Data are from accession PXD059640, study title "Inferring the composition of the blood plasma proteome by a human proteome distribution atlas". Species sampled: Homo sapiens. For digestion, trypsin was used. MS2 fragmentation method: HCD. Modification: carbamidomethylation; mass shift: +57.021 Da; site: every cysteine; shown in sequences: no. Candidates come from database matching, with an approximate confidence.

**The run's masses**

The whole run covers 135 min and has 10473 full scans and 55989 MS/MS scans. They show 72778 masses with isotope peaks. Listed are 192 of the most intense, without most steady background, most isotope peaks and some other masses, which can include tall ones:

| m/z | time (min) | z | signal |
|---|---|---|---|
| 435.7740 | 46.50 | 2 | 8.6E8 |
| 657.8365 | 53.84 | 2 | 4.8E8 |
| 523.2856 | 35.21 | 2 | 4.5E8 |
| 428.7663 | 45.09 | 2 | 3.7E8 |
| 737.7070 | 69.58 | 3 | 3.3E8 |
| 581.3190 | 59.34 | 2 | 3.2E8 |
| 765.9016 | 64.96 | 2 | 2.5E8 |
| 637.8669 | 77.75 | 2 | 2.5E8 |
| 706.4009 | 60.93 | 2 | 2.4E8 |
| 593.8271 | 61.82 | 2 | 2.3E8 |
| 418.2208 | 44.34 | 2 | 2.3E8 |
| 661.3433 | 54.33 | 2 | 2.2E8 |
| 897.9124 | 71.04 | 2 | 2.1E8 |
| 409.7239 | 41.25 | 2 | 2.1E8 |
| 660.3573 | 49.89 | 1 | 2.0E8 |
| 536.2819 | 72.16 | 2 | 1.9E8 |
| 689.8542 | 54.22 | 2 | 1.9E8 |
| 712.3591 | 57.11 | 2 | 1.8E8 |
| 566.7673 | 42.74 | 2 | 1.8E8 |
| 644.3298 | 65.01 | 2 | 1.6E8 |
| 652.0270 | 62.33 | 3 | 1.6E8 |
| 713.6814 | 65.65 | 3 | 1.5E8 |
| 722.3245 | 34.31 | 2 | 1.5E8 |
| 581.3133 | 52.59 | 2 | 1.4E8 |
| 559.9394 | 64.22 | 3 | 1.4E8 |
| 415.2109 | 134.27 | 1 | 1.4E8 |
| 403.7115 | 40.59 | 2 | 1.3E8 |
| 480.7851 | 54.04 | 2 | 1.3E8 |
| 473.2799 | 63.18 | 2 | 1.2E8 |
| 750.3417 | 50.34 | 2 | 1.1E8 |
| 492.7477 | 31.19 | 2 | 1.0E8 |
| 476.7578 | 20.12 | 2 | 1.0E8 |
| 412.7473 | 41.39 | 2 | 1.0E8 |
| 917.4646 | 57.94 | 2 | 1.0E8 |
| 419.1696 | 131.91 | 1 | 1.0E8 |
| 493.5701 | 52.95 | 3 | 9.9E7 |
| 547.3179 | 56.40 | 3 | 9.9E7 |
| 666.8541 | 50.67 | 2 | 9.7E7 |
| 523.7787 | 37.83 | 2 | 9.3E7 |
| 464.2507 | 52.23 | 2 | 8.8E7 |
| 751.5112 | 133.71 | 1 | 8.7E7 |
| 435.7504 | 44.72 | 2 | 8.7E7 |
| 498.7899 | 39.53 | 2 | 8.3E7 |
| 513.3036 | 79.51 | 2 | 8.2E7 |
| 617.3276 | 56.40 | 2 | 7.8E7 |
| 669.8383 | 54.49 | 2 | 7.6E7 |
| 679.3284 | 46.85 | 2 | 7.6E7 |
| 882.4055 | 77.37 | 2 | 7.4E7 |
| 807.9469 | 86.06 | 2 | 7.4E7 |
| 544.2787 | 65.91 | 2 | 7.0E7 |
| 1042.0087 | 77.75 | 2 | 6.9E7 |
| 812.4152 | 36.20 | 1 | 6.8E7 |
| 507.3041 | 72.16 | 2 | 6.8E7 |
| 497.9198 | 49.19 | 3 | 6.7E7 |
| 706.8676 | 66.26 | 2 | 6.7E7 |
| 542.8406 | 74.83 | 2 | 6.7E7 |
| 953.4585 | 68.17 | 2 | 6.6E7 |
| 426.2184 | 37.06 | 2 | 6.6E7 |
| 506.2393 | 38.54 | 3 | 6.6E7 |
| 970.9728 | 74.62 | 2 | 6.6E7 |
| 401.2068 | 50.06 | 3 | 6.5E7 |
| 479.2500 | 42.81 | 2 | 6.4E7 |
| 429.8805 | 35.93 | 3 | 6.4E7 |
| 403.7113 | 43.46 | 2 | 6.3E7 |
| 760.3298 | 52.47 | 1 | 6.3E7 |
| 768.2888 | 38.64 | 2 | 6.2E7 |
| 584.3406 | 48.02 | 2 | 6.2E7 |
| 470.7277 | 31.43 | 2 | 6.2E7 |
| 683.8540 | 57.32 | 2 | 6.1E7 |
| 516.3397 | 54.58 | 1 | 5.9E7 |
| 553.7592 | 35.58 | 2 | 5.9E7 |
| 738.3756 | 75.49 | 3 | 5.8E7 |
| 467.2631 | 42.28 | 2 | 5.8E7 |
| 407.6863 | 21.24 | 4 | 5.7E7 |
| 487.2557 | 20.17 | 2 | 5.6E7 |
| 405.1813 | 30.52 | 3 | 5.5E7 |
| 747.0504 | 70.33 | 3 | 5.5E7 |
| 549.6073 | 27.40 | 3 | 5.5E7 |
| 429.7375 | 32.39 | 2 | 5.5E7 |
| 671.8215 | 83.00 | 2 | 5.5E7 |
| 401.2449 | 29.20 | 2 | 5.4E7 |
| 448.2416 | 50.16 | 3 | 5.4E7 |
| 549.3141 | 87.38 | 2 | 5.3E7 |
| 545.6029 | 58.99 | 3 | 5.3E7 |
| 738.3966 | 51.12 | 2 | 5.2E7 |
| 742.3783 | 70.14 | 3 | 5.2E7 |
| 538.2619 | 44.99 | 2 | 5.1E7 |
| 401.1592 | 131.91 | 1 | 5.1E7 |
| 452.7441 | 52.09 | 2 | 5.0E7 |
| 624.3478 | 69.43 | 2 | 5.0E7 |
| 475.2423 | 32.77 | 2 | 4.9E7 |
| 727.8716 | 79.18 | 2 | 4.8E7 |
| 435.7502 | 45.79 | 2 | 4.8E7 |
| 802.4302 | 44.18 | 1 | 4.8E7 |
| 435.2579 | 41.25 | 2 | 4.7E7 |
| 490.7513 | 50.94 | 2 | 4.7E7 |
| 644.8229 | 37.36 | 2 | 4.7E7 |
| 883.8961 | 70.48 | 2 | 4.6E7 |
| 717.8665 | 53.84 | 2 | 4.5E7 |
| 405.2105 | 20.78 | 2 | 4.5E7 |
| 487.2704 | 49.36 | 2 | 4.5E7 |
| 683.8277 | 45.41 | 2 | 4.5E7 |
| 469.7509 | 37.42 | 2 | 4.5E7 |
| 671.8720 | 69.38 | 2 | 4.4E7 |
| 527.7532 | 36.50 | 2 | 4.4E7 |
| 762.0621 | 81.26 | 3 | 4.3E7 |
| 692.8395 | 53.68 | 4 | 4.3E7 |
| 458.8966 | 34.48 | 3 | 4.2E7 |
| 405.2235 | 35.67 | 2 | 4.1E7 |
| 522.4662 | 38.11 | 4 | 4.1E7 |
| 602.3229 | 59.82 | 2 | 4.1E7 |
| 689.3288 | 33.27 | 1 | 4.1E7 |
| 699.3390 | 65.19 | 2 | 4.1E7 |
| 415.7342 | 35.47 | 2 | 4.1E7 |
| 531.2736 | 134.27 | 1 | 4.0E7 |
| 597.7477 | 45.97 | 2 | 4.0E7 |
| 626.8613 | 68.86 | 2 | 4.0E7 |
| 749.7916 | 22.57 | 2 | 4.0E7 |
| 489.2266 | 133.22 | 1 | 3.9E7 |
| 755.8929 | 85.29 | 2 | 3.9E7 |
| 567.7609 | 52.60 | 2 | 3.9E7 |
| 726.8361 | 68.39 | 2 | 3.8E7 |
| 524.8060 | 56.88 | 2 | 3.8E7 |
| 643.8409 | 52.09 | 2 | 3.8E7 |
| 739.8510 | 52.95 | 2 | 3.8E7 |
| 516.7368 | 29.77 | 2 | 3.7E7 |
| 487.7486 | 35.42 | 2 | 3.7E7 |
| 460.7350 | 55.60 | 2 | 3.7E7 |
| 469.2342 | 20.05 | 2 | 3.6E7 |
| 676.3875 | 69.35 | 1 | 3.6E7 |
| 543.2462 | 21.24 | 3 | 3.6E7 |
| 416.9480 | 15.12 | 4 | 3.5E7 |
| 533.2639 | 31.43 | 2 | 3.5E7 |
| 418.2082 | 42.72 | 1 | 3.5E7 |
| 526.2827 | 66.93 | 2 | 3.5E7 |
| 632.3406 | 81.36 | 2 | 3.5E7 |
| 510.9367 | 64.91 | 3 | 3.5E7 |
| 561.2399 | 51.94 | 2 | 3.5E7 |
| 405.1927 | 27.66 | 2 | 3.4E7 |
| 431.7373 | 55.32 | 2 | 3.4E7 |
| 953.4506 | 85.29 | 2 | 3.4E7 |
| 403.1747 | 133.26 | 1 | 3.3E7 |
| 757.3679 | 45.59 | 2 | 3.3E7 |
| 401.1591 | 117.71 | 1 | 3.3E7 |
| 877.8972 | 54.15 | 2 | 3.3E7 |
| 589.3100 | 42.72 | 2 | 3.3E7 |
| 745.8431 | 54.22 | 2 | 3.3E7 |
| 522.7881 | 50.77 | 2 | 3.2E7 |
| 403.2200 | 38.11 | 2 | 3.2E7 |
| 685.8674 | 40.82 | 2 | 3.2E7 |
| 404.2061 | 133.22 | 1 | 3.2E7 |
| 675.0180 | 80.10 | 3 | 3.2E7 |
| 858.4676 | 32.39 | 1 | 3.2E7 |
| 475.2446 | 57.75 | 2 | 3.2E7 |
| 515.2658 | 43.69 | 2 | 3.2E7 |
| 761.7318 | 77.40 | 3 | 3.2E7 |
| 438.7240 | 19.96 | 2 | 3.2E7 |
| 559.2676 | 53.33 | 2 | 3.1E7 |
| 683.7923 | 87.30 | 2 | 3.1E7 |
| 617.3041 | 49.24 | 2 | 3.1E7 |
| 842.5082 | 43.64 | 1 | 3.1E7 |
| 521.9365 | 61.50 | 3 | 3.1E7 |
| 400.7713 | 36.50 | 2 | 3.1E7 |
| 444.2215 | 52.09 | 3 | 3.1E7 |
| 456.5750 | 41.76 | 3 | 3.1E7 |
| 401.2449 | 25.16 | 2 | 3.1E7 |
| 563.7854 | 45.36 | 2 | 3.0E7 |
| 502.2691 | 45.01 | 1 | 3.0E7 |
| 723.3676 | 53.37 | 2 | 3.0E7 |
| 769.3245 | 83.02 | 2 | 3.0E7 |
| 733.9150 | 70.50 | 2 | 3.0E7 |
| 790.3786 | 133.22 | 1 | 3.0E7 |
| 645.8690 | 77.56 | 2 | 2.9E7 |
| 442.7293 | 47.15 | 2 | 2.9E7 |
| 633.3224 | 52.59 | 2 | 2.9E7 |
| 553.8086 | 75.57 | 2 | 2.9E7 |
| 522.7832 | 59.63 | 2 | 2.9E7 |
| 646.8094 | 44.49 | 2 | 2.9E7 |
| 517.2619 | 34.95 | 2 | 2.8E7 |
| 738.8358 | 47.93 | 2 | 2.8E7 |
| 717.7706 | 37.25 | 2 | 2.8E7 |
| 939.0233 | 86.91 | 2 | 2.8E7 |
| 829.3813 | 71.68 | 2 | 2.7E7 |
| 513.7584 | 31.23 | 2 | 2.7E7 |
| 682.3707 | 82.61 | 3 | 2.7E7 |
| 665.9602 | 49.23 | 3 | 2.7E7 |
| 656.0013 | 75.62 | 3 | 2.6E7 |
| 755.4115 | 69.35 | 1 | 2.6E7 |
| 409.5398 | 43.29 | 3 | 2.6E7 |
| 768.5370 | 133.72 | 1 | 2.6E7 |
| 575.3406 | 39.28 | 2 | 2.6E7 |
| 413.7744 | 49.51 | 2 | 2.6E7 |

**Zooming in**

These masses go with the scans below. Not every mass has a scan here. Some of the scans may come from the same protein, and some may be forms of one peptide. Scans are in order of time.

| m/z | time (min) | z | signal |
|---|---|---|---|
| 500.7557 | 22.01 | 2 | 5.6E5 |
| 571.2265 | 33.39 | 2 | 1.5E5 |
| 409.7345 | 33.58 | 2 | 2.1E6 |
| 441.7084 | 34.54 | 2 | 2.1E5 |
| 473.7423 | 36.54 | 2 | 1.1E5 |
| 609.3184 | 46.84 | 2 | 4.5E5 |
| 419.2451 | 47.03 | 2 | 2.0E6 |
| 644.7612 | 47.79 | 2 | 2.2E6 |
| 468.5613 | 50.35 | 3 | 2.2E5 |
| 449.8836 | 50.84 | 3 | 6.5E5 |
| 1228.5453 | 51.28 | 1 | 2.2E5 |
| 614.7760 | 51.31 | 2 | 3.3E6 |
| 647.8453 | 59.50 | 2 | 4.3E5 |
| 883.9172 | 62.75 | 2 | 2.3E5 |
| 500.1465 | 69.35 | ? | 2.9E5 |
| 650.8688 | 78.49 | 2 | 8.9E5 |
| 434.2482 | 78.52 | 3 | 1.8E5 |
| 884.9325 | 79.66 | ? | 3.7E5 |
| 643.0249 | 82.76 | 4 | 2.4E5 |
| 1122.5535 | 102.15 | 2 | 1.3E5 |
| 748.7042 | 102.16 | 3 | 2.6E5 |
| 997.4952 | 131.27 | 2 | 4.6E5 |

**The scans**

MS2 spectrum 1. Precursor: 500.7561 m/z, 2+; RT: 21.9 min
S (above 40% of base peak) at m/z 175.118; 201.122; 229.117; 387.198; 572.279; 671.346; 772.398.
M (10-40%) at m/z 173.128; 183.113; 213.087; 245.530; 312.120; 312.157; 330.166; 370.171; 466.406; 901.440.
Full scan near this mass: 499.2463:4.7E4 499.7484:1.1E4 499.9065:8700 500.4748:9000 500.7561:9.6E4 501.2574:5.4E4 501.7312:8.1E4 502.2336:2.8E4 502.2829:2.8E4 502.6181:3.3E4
Fragment annotation: y1 (175.118), a2 (201.122), int(PD) (213.087), b2 (229.117), b3-H2O (312.157), b3 (330.166), y3-NH3 (370.171), y3 (387.198), y5 (572.279), y6 (671.346), y7 (772.398), y8 (901.440)
Top candidate: VETVGQPDR [very high]
Source protein: Cytokine receptor-like factor 3 (CRLF3, Q8IUI8)

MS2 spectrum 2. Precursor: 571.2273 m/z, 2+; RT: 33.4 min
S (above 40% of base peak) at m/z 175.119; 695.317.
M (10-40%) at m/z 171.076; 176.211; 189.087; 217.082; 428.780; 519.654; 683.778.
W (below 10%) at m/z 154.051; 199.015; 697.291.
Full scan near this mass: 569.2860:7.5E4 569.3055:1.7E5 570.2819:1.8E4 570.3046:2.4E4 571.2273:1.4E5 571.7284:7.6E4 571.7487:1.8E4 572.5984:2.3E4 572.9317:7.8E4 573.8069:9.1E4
Fragment annotation: y1 (175.119), a2 (189.087), b2 (217.082), y5 (695.317)
Top candidate: SEDDPEYMR [moderate]
Source protein: Beta-adducin (ADD2, P35612), if the peptide is right

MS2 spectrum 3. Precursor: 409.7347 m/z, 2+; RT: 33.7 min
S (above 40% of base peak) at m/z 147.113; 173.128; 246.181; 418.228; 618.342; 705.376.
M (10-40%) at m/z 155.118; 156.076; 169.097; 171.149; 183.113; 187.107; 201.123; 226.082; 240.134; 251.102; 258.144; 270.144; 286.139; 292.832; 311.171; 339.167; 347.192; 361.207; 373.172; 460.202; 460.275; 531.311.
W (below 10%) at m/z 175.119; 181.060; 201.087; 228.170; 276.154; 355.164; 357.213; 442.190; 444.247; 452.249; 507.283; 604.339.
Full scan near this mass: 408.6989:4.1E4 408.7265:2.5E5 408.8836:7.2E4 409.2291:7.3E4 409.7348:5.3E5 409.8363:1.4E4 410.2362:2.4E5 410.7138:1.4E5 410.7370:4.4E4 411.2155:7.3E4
Fragment annotation: y1 (147.113), a2 (173.128), b2-H2O (183.113), b2 (201.123), int(KV) (228.170), y2-H2O (258.144), y2 (276.154), y3-H2O (373.172), y5 (618.342), y6 (705.376)
Top candidate: LSKVDEK [very low]; or LSKDEVK [very low]; or ISASEALK [very low]
More than one sequence is compatible with the scan.

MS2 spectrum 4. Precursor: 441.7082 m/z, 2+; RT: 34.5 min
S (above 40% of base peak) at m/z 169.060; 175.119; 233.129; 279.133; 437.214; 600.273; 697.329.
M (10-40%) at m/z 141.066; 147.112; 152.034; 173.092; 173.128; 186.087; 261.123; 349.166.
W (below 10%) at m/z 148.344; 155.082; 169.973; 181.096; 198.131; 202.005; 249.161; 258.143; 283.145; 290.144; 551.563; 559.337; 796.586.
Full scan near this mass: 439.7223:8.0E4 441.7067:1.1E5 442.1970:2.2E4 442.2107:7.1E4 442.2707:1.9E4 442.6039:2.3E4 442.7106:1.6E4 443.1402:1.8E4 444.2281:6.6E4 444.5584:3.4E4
Fragment annotation: b2-NH3 (169.060), y1 (175.119), b2 (186.087), int(PY-CO) (233.129), int(PY) (261.123), b3 (283.145), y2 (290.144), y5++ (349.166), y3 (437.214), y4 (600.273), y5 (697.329)
Top candidate: GQPYFDR [very high]
Source protein: Beta-adducin (ADD2, P35612)

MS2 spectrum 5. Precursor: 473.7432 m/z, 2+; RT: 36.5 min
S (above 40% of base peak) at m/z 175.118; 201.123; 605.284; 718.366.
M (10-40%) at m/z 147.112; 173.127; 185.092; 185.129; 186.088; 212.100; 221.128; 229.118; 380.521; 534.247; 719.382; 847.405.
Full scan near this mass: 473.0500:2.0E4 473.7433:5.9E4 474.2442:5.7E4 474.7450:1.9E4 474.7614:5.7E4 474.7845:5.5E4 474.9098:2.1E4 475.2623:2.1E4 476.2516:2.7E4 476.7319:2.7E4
Fragment annotation: y1 (175.118), int(LA) (185.129), int(AN) (186.088), a2 (201.123), b2 (229.118), y4 (534.247), y5 (605.284), y6 (718.366), y7 (847.405)
Top candidate: VELANMNR [very high]
Source protein: Ubiquitin-like modifier-activating enzyme 5 (UBA5, Q9GZZ9)

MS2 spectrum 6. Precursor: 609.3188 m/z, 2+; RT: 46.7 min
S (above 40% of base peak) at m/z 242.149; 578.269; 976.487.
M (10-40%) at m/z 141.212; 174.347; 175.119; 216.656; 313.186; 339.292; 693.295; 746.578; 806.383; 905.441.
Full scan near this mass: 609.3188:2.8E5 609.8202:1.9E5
Fragment annotation: y1 (175.119), b2 (242.149), b3 (313.186), y5 (578.269), y6 (693.295), y7 (806.383), y8 (905.441), y9 (976.487)
Top candidate: IQAVIDSGVCR [very high]
Source protein: Importin subunit alpha-7 (KPNA6, O60684) (or a close relative)

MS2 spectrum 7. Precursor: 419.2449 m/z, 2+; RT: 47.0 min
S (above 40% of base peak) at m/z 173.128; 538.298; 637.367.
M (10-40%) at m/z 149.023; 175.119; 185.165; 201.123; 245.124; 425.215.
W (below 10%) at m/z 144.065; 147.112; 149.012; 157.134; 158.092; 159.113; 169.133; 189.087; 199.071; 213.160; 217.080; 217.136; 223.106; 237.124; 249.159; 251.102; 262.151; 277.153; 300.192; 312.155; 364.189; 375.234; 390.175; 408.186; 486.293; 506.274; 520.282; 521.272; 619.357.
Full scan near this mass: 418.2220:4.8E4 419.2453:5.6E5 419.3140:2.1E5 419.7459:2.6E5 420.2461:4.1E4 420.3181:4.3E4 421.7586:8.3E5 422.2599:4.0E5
Fragment annotation: y1-NH3 (158.092), a2 (173.128), y1 (175.119), b2 (201.123), int(SY-CO) (223.106), int(YL-CO) (249.159), int(SY) (251.102), int(YL) (277.153), b3 (300.192), int(SYL) (364.189), y4-H2O (520.282), y4-NH3 (521.272), y4 (538.298), y5-H2O (619.357), y5 (637.367)
Top candidate: LSVSYLR [moderate]
Source protein: Aryl hydrocarbon receptor repressor (AHRR, A9YTQ3) (or a close relative), if the peptide is right

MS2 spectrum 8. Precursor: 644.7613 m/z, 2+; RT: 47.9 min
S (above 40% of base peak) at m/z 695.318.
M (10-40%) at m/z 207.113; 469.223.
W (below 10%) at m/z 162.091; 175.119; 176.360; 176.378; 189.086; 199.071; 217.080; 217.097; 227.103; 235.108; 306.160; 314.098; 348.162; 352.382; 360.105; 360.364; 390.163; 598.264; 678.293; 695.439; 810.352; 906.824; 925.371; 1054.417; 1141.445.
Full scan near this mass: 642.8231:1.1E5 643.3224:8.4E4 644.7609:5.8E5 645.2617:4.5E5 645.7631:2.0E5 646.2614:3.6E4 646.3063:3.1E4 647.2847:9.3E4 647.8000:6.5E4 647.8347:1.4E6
Fragment annotation: y1 (175.119), int(SE-CO) (189.086), int(SE-H2O) (199.071), a2 (207.113), int(SE) (217.080), b2-H2O (217.097), int(PE) (227.103), b2 (235.108), y2 (306.160), y5++ (348.162), int(EDD) (360.105), int(PEY) (390.163), y3 (469.223), y4 (598.264), y5-NH3 (678.293), y5 (695.318), y6 (810.352), y7 (925.371), y8 (1054.417), y9 (1141.445)
Top candidate: FSEDDPEYMR [very high]
Source protein: Beta-adducin (ADD2, P35612)

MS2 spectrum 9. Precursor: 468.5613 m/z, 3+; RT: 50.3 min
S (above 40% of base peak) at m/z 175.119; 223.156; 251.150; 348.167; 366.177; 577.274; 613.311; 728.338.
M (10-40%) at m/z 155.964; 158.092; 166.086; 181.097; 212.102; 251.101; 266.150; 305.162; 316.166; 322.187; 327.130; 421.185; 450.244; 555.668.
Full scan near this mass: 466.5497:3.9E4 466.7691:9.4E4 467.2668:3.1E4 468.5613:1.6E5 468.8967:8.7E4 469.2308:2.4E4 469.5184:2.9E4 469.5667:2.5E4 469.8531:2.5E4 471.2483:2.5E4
Fragment annotation: y1-NH3 (158.092), y1 (175.119), int(PN) (212.102), a2 (223.156), b2 (251.150), y2-NH3 (305.162), y2 (322.187), int(DPN) (327.130), b3-H2O (348.167), b3 (366.177), y3 (450.244), b5 (577.274), y4 (613.311), y5 (728.338)
Top candidate: HIDPNVDYQFR [very high]
Source protein: Cytokine receptor-like factor 3 (CRLF3, Q8IUI8)

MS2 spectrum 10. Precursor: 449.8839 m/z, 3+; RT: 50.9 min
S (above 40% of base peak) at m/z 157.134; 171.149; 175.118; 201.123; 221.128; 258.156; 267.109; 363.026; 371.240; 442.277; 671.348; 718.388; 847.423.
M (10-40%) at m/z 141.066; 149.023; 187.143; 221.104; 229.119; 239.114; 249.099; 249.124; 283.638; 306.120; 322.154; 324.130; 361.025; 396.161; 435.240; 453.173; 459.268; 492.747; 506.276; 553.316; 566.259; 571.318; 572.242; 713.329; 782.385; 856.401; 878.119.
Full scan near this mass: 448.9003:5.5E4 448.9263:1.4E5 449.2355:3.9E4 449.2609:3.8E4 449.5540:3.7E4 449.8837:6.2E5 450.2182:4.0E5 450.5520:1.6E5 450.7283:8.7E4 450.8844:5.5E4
Fragment annotation: y1 (175.118), y2-CH4SO (258.156), y2 (322.154), y3-CH4SO (371.240), y3 (435.240), y4-CH4SO (442.277), y4 (506.276), b5 (566.259), y5-CH4SO (571.318), b6 (713.329), y6-CH4SO (718.388), y6 (782.385)
Top candidate: LGEHEFEALM[Oxidation]R [high]
Source protein: Beta-adducin (ADD2, P35612)

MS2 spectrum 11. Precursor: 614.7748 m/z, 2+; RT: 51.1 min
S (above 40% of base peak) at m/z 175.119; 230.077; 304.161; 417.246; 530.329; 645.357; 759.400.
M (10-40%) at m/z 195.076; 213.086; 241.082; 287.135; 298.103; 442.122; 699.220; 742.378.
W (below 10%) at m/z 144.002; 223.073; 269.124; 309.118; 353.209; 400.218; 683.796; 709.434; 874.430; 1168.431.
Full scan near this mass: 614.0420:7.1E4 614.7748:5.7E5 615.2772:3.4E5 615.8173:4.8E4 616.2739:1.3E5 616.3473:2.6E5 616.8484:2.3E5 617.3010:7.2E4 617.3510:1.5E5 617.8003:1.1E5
Fragment annotation: y1 (175.119), a2 (213.086), b2-H2O (223.073), int(DN) (230.077), b2 (241.082), y2-NH3 (287.135), b3 (298.103), y2 (304.161), y3-NH3 (400.218), y3 (417.246), y4 (530.329), y5 (645.357), b7 (699.220), y6-NH3 (742.378), y6 (759.400), y7 (874.430)
Top candidate: [Gln->pyro-Glu]-QEGGDNDLIER [very high]
Source protein: Adenylosuccinate lyase (ADSL, P30566)

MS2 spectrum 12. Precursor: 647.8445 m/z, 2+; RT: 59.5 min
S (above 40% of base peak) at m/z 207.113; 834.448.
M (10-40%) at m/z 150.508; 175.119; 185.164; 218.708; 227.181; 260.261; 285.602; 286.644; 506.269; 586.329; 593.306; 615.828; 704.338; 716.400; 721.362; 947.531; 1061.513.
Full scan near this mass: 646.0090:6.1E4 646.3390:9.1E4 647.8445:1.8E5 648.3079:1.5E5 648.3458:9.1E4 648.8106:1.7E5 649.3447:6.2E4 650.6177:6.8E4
Fragment annotation: y1 (175.119), y4 (506.269), y5 (593.306), y6-NH3 (704.338), y6 (721.362), y7 (834.448), y8 (947.531)
Top candidate: VTM[Oxidation]ILQSPSFR [very high]
Source protein: Beta-adducin (ADD2, P35612)

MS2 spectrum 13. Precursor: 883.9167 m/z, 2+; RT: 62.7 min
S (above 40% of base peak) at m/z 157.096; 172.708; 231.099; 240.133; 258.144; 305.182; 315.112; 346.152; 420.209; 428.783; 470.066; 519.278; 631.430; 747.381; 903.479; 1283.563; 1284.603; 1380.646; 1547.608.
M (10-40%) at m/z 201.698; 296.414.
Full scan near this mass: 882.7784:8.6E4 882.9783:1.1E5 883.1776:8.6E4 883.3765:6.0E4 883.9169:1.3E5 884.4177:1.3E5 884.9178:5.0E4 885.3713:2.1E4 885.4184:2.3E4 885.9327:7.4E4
Fragment annotation: b2 (157.096), int(TE) (231.099), b3-H2O (240.133), b3 (258.144), y3 (305.182), int(PGC) (315.112), y4 (420.209), y5 (519.278), y7 (747.381), y9 (903.479), y13 (1380.646)
Top candidate: GVTEPGCYGVIDVDTGK [very high]
Source protein: Xaa-Pro dipeptidase (PEPD, P12955)

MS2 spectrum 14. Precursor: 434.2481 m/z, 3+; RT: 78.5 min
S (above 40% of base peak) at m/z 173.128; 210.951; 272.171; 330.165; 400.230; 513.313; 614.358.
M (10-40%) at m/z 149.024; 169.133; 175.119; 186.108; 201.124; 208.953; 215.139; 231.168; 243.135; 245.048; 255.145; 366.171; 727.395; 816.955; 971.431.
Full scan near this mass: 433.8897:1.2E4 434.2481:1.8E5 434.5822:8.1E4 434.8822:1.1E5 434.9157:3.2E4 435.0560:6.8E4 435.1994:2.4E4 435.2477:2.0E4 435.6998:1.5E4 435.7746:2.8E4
Fragment annotation: a2 (173.128), y1 (175.119), b2 (201.124), int(TL) (215.139), int(LE) (243.135), y2-NH3 (255.145), y2 (272.171), int(SLE) (330.165), y3 (400.230), y4 (513.313), y5 (614.358), y6-H2O (727.395)
Top candidate: ISLEIMTLQPR [very high]
Source protein: Flotillin-2 (FLOT2, Q14254)

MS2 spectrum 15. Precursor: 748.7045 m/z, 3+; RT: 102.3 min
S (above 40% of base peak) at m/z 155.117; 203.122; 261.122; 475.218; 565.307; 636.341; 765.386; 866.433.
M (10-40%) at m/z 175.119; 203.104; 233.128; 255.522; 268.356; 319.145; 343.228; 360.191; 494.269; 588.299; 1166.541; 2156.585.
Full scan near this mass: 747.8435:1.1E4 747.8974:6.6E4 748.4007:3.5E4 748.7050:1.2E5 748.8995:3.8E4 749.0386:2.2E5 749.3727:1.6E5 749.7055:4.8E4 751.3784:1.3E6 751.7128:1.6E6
Fragment annotation: y1 (175.119), a2 (203.122), int(PY-CO) (233.128), int(PY) (261.122), int(PYV) (360.191), int(PYVD) (475.218), y4 (494.269), y5 (565.307), int(PYVDI) (588.299), y6 (636.341), y7 (765.386), y8 (866.433), y11 (1166.541)
Top candidate: VMPYVDILFGNETEAATFAR [high]
Source protein: Adenosine kinase (ADK, P55263)

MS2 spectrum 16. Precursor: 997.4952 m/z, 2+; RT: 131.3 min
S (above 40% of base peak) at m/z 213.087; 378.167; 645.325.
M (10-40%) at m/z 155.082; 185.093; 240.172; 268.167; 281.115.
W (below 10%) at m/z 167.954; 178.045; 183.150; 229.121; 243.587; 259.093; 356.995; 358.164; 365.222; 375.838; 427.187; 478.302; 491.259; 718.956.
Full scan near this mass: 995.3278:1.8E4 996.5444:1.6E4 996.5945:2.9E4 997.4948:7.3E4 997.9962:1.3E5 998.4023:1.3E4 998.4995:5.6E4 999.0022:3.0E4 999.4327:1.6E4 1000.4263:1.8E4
Fragment annotation: int(PG) (155.082), int(PD-CO) (185.093), int(PD) (213.087), int(EV) (229.121), b2 (259.093), int(LPG) (268.167), y2 (281.115), b3 (358.164), int(PLPG) (365.222), y3 (378.167), int(PLPGL) (478.302), y4 (491.259), y6 (645.325)
Top candidate: EEVESFASLFPLPGLPDF [high]
Source protein: Serine hydroxymethyltransferase, cytosolic (SHMT1, P34896)

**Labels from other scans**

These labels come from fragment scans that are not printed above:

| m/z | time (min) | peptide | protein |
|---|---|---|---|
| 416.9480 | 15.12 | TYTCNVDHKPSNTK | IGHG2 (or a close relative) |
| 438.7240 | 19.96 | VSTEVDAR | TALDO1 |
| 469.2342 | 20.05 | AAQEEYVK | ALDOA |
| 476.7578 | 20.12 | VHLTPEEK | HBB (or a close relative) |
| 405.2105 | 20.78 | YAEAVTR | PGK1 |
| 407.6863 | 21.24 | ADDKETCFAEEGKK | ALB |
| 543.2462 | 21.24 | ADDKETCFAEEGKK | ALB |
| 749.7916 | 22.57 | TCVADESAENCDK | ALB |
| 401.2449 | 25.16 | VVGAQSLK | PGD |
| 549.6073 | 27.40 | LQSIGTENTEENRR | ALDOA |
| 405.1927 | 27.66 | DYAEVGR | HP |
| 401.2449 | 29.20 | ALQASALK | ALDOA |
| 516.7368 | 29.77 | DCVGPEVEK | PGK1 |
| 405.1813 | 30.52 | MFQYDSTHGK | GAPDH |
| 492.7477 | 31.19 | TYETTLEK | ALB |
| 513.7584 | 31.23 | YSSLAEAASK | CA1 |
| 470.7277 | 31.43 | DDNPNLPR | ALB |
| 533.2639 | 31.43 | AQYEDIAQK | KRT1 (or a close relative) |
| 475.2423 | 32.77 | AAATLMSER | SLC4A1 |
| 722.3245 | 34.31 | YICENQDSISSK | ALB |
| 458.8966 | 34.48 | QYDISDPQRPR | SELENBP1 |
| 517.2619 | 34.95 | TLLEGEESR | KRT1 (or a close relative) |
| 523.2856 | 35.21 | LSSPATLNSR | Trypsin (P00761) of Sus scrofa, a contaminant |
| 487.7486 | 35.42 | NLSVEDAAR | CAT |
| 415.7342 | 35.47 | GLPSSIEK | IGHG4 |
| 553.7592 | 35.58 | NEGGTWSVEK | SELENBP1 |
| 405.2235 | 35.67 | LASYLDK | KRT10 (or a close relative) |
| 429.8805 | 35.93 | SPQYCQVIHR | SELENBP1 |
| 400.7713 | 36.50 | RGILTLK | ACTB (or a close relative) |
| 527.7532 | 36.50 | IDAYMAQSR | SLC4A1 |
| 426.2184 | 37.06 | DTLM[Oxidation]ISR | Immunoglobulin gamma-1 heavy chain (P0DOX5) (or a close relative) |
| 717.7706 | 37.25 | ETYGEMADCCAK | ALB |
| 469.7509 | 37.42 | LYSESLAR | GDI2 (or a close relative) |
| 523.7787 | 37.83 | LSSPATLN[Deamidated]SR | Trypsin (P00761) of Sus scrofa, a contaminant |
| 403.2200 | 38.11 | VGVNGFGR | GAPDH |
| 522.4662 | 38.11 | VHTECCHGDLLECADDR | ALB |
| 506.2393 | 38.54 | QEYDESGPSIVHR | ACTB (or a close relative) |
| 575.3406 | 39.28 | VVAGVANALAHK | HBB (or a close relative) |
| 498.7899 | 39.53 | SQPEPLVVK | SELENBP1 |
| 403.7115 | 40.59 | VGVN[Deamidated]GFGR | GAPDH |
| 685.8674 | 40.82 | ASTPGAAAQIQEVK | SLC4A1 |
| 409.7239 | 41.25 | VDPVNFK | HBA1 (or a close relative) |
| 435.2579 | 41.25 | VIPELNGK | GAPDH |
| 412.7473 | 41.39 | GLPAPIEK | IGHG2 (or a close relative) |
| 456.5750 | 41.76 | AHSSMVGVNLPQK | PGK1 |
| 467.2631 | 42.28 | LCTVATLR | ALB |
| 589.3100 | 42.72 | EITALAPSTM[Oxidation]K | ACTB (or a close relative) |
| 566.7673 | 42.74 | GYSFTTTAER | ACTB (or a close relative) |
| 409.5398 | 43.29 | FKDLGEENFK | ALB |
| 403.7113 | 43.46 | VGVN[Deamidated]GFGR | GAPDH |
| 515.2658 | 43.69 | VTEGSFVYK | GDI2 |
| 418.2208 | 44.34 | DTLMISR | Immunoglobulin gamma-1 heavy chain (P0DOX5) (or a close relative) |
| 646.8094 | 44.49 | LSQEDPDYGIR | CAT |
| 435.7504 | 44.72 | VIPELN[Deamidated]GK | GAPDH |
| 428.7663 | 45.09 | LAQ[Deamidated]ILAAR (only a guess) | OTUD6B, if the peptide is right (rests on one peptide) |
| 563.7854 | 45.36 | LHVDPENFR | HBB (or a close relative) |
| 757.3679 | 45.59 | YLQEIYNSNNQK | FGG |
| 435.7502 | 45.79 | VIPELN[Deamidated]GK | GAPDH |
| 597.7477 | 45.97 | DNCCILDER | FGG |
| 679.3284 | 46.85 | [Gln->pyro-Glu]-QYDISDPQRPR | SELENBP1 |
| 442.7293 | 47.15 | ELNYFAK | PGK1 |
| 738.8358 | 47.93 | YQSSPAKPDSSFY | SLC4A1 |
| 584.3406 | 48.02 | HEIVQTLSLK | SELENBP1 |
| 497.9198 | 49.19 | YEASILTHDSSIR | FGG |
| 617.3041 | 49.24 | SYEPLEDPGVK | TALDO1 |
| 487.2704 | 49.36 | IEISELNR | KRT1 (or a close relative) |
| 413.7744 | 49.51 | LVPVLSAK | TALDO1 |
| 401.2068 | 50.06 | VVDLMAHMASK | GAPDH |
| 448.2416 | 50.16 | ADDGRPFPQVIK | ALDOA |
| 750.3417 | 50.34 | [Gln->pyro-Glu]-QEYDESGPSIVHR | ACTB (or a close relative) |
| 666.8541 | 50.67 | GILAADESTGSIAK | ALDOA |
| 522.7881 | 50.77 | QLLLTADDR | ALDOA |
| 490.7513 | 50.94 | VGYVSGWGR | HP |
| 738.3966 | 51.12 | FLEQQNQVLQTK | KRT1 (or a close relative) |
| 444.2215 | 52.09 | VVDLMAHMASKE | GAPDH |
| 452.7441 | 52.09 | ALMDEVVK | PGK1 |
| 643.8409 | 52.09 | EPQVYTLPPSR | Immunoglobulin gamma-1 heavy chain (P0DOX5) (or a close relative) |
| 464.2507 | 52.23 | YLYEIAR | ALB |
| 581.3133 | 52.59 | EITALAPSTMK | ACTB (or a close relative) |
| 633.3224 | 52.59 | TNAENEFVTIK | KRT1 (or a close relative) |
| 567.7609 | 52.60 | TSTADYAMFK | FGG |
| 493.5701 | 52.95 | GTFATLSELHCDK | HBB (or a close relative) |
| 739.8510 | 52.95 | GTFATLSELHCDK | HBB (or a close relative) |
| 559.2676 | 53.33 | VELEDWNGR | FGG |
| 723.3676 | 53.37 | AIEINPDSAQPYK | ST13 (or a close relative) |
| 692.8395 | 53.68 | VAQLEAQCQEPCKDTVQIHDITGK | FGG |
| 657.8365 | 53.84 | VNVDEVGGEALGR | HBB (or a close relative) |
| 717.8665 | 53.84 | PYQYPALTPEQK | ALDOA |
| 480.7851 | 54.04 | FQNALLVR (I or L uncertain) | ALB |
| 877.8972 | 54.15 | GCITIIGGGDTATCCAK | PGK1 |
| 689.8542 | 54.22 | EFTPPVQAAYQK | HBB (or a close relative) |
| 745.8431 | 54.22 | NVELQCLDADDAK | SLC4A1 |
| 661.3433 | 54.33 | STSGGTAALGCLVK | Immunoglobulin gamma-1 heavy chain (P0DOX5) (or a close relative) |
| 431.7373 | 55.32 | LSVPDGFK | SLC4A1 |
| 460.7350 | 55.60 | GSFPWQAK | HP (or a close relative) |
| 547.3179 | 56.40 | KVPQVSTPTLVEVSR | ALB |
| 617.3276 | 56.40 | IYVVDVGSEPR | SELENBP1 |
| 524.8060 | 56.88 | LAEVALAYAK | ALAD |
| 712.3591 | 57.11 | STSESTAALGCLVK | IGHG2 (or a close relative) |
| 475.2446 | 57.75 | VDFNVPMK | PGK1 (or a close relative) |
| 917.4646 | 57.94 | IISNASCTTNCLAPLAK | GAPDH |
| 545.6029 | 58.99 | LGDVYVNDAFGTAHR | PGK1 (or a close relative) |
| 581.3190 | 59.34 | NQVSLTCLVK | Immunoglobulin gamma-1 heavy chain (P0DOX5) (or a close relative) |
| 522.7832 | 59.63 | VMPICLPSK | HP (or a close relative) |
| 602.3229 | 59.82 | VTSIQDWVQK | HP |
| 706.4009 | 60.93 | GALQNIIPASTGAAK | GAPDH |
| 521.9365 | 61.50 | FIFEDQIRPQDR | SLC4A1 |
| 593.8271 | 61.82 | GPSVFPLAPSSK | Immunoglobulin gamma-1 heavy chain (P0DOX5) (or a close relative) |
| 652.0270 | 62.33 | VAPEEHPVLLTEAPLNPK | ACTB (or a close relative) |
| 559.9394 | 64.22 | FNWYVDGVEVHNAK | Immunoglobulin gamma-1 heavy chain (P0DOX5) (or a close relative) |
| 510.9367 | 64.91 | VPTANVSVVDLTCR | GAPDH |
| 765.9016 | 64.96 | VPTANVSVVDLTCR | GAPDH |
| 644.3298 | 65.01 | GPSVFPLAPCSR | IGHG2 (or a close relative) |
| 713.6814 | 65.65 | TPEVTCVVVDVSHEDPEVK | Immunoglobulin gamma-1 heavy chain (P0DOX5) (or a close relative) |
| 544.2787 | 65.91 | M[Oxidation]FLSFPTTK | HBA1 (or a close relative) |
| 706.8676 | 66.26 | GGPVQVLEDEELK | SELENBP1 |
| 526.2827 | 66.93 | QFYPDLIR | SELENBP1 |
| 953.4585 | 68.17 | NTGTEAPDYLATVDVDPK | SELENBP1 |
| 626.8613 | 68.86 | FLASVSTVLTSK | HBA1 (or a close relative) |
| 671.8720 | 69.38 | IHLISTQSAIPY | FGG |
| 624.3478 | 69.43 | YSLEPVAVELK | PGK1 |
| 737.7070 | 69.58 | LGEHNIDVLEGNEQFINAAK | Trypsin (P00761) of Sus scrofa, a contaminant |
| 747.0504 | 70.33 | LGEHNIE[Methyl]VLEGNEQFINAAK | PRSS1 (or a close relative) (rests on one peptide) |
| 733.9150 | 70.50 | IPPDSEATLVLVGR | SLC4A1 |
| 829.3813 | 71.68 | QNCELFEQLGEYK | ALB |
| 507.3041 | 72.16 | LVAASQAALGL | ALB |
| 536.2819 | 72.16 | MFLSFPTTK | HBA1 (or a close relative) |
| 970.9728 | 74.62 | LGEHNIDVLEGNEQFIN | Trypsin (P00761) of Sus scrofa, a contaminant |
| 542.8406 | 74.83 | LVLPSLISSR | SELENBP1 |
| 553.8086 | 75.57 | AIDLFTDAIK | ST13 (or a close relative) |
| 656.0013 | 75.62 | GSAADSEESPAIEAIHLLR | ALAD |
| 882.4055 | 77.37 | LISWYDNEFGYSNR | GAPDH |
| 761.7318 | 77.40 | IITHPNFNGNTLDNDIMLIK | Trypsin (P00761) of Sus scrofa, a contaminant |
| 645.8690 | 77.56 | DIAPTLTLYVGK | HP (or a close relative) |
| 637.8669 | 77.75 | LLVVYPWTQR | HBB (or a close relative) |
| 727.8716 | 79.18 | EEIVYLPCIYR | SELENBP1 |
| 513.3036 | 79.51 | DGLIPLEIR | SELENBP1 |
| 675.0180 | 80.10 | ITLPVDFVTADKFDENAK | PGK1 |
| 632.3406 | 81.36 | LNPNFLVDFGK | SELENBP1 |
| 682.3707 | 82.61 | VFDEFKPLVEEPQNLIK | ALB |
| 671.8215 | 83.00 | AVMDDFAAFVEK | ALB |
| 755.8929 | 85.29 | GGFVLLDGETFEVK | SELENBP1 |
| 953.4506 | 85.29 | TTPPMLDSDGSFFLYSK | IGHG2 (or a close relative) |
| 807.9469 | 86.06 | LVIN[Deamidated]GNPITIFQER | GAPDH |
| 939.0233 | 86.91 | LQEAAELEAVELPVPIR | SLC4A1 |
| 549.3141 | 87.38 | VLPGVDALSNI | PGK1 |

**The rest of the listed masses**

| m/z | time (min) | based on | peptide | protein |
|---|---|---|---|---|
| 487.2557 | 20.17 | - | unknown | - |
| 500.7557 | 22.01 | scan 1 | VETVGQPDR | CRLF3 |
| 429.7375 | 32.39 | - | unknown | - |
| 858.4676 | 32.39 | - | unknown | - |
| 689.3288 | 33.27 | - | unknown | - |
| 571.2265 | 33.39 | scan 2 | SEDDPEYMR (uncertain) | ADD2, if the peptide is right |
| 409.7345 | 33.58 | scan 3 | LSKVDEK (only a guess) | - |
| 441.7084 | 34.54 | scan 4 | GQPYFDR | ADD2 |
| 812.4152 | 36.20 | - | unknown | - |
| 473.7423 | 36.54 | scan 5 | VELANMNR | UBA5 |
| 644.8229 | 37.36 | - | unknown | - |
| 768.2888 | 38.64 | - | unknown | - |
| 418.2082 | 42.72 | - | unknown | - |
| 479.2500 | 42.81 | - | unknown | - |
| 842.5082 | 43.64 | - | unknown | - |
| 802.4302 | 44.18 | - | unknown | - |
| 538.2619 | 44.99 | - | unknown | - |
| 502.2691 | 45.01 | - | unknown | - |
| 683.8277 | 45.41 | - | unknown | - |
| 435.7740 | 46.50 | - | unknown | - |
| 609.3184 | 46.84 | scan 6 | IQAVIDSGVCR | KPNA6 (or a close relative) |
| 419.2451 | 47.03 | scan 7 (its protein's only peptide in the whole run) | LSVSYLR (uncertain) | AHRR (or a close relative), if the peptide is right (rests on one peptide) |
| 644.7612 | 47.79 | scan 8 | FSEDDPEYMR | ADD2 |
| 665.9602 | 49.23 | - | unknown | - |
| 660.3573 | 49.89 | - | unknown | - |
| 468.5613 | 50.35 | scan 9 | HIDPNVDYQFR | CRLF3 |
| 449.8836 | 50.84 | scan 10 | LGEHEFEALM[Oxidation]R | ADD2 |
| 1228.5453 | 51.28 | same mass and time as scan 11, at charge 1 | [Gln->pyro-Glu]-QEGGDNDLIER | ADSL |
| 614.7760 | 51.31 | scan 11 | [Gln->pyro-Glu]-QEGGDNDLIER | ADSL |
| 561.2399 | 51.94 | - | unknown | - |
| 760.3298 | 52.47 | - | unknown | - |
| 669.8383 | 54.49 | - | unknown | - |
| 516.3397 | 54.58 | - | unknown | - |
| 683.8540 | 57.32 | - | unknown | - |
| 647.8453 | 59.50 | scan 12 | VTM[Oxidation]ILQSPSFR | ADD2 |
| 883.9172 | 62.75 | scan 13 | GVTEPGCYGVIDVDTGK | PEPD |
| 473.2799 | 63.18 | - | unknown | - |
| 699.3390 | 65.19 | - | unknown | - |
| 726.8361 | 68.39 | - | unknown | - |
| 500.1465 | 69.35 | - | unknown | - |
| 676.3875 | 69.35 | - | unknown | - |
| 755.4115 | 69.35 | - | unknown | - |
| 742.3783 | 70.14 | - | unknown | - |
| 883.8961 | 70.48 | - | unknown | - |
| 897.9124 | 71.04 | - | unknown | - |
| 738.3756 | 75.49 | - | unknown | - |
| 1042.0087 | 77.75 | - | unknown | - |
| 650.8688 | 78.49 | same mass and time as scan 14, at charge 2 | ISLEIMTLQPR | FLOT2 |
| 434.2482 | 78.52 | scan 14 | ISLEIMTLQPR | FLOT2 |
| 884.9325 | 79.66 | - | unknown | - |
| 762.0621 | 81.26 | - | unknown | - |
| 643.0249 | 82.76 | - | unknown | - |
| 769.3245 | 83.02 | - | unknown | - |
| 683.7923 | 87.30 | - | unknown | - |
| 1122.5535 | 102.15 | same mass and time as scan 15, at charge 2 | VMPYVDILFGNETEAATFAR | ADK |
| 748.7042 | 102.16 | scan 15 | VMPYVDILFGNETEAATFAR | ADK |
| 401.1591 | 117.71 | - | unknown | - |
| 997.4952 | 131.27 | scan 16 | EEVESFASLFPLPGLPDF | SHMT1 |
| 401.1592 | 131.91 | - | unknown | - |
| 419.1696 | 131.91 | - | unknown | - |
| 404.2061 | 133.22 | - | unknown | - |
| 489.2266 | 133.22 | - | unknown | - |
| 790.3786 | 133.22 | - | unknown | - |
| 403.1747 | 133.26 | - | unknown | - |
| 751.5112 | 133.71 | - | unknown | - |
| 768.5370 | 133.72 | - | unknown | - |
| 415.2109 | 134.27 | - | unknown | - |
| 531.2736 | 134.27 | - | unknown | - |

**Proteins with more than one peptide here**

- Scans 1 and 9: 2 peptides of Cytokine receptor-like factor 3 (CRLF3, Q8IUI8). These scans cover residues 238-248 and 321-329 of its 442 residues.
- Scans 4, 8, 10 and 12: 4 peptides of Beta-adducin (ADD2, P35612). These scans cover residues 17-33, 54-64 and 360-370 of its 726 residues. Scan 2 may belong here too.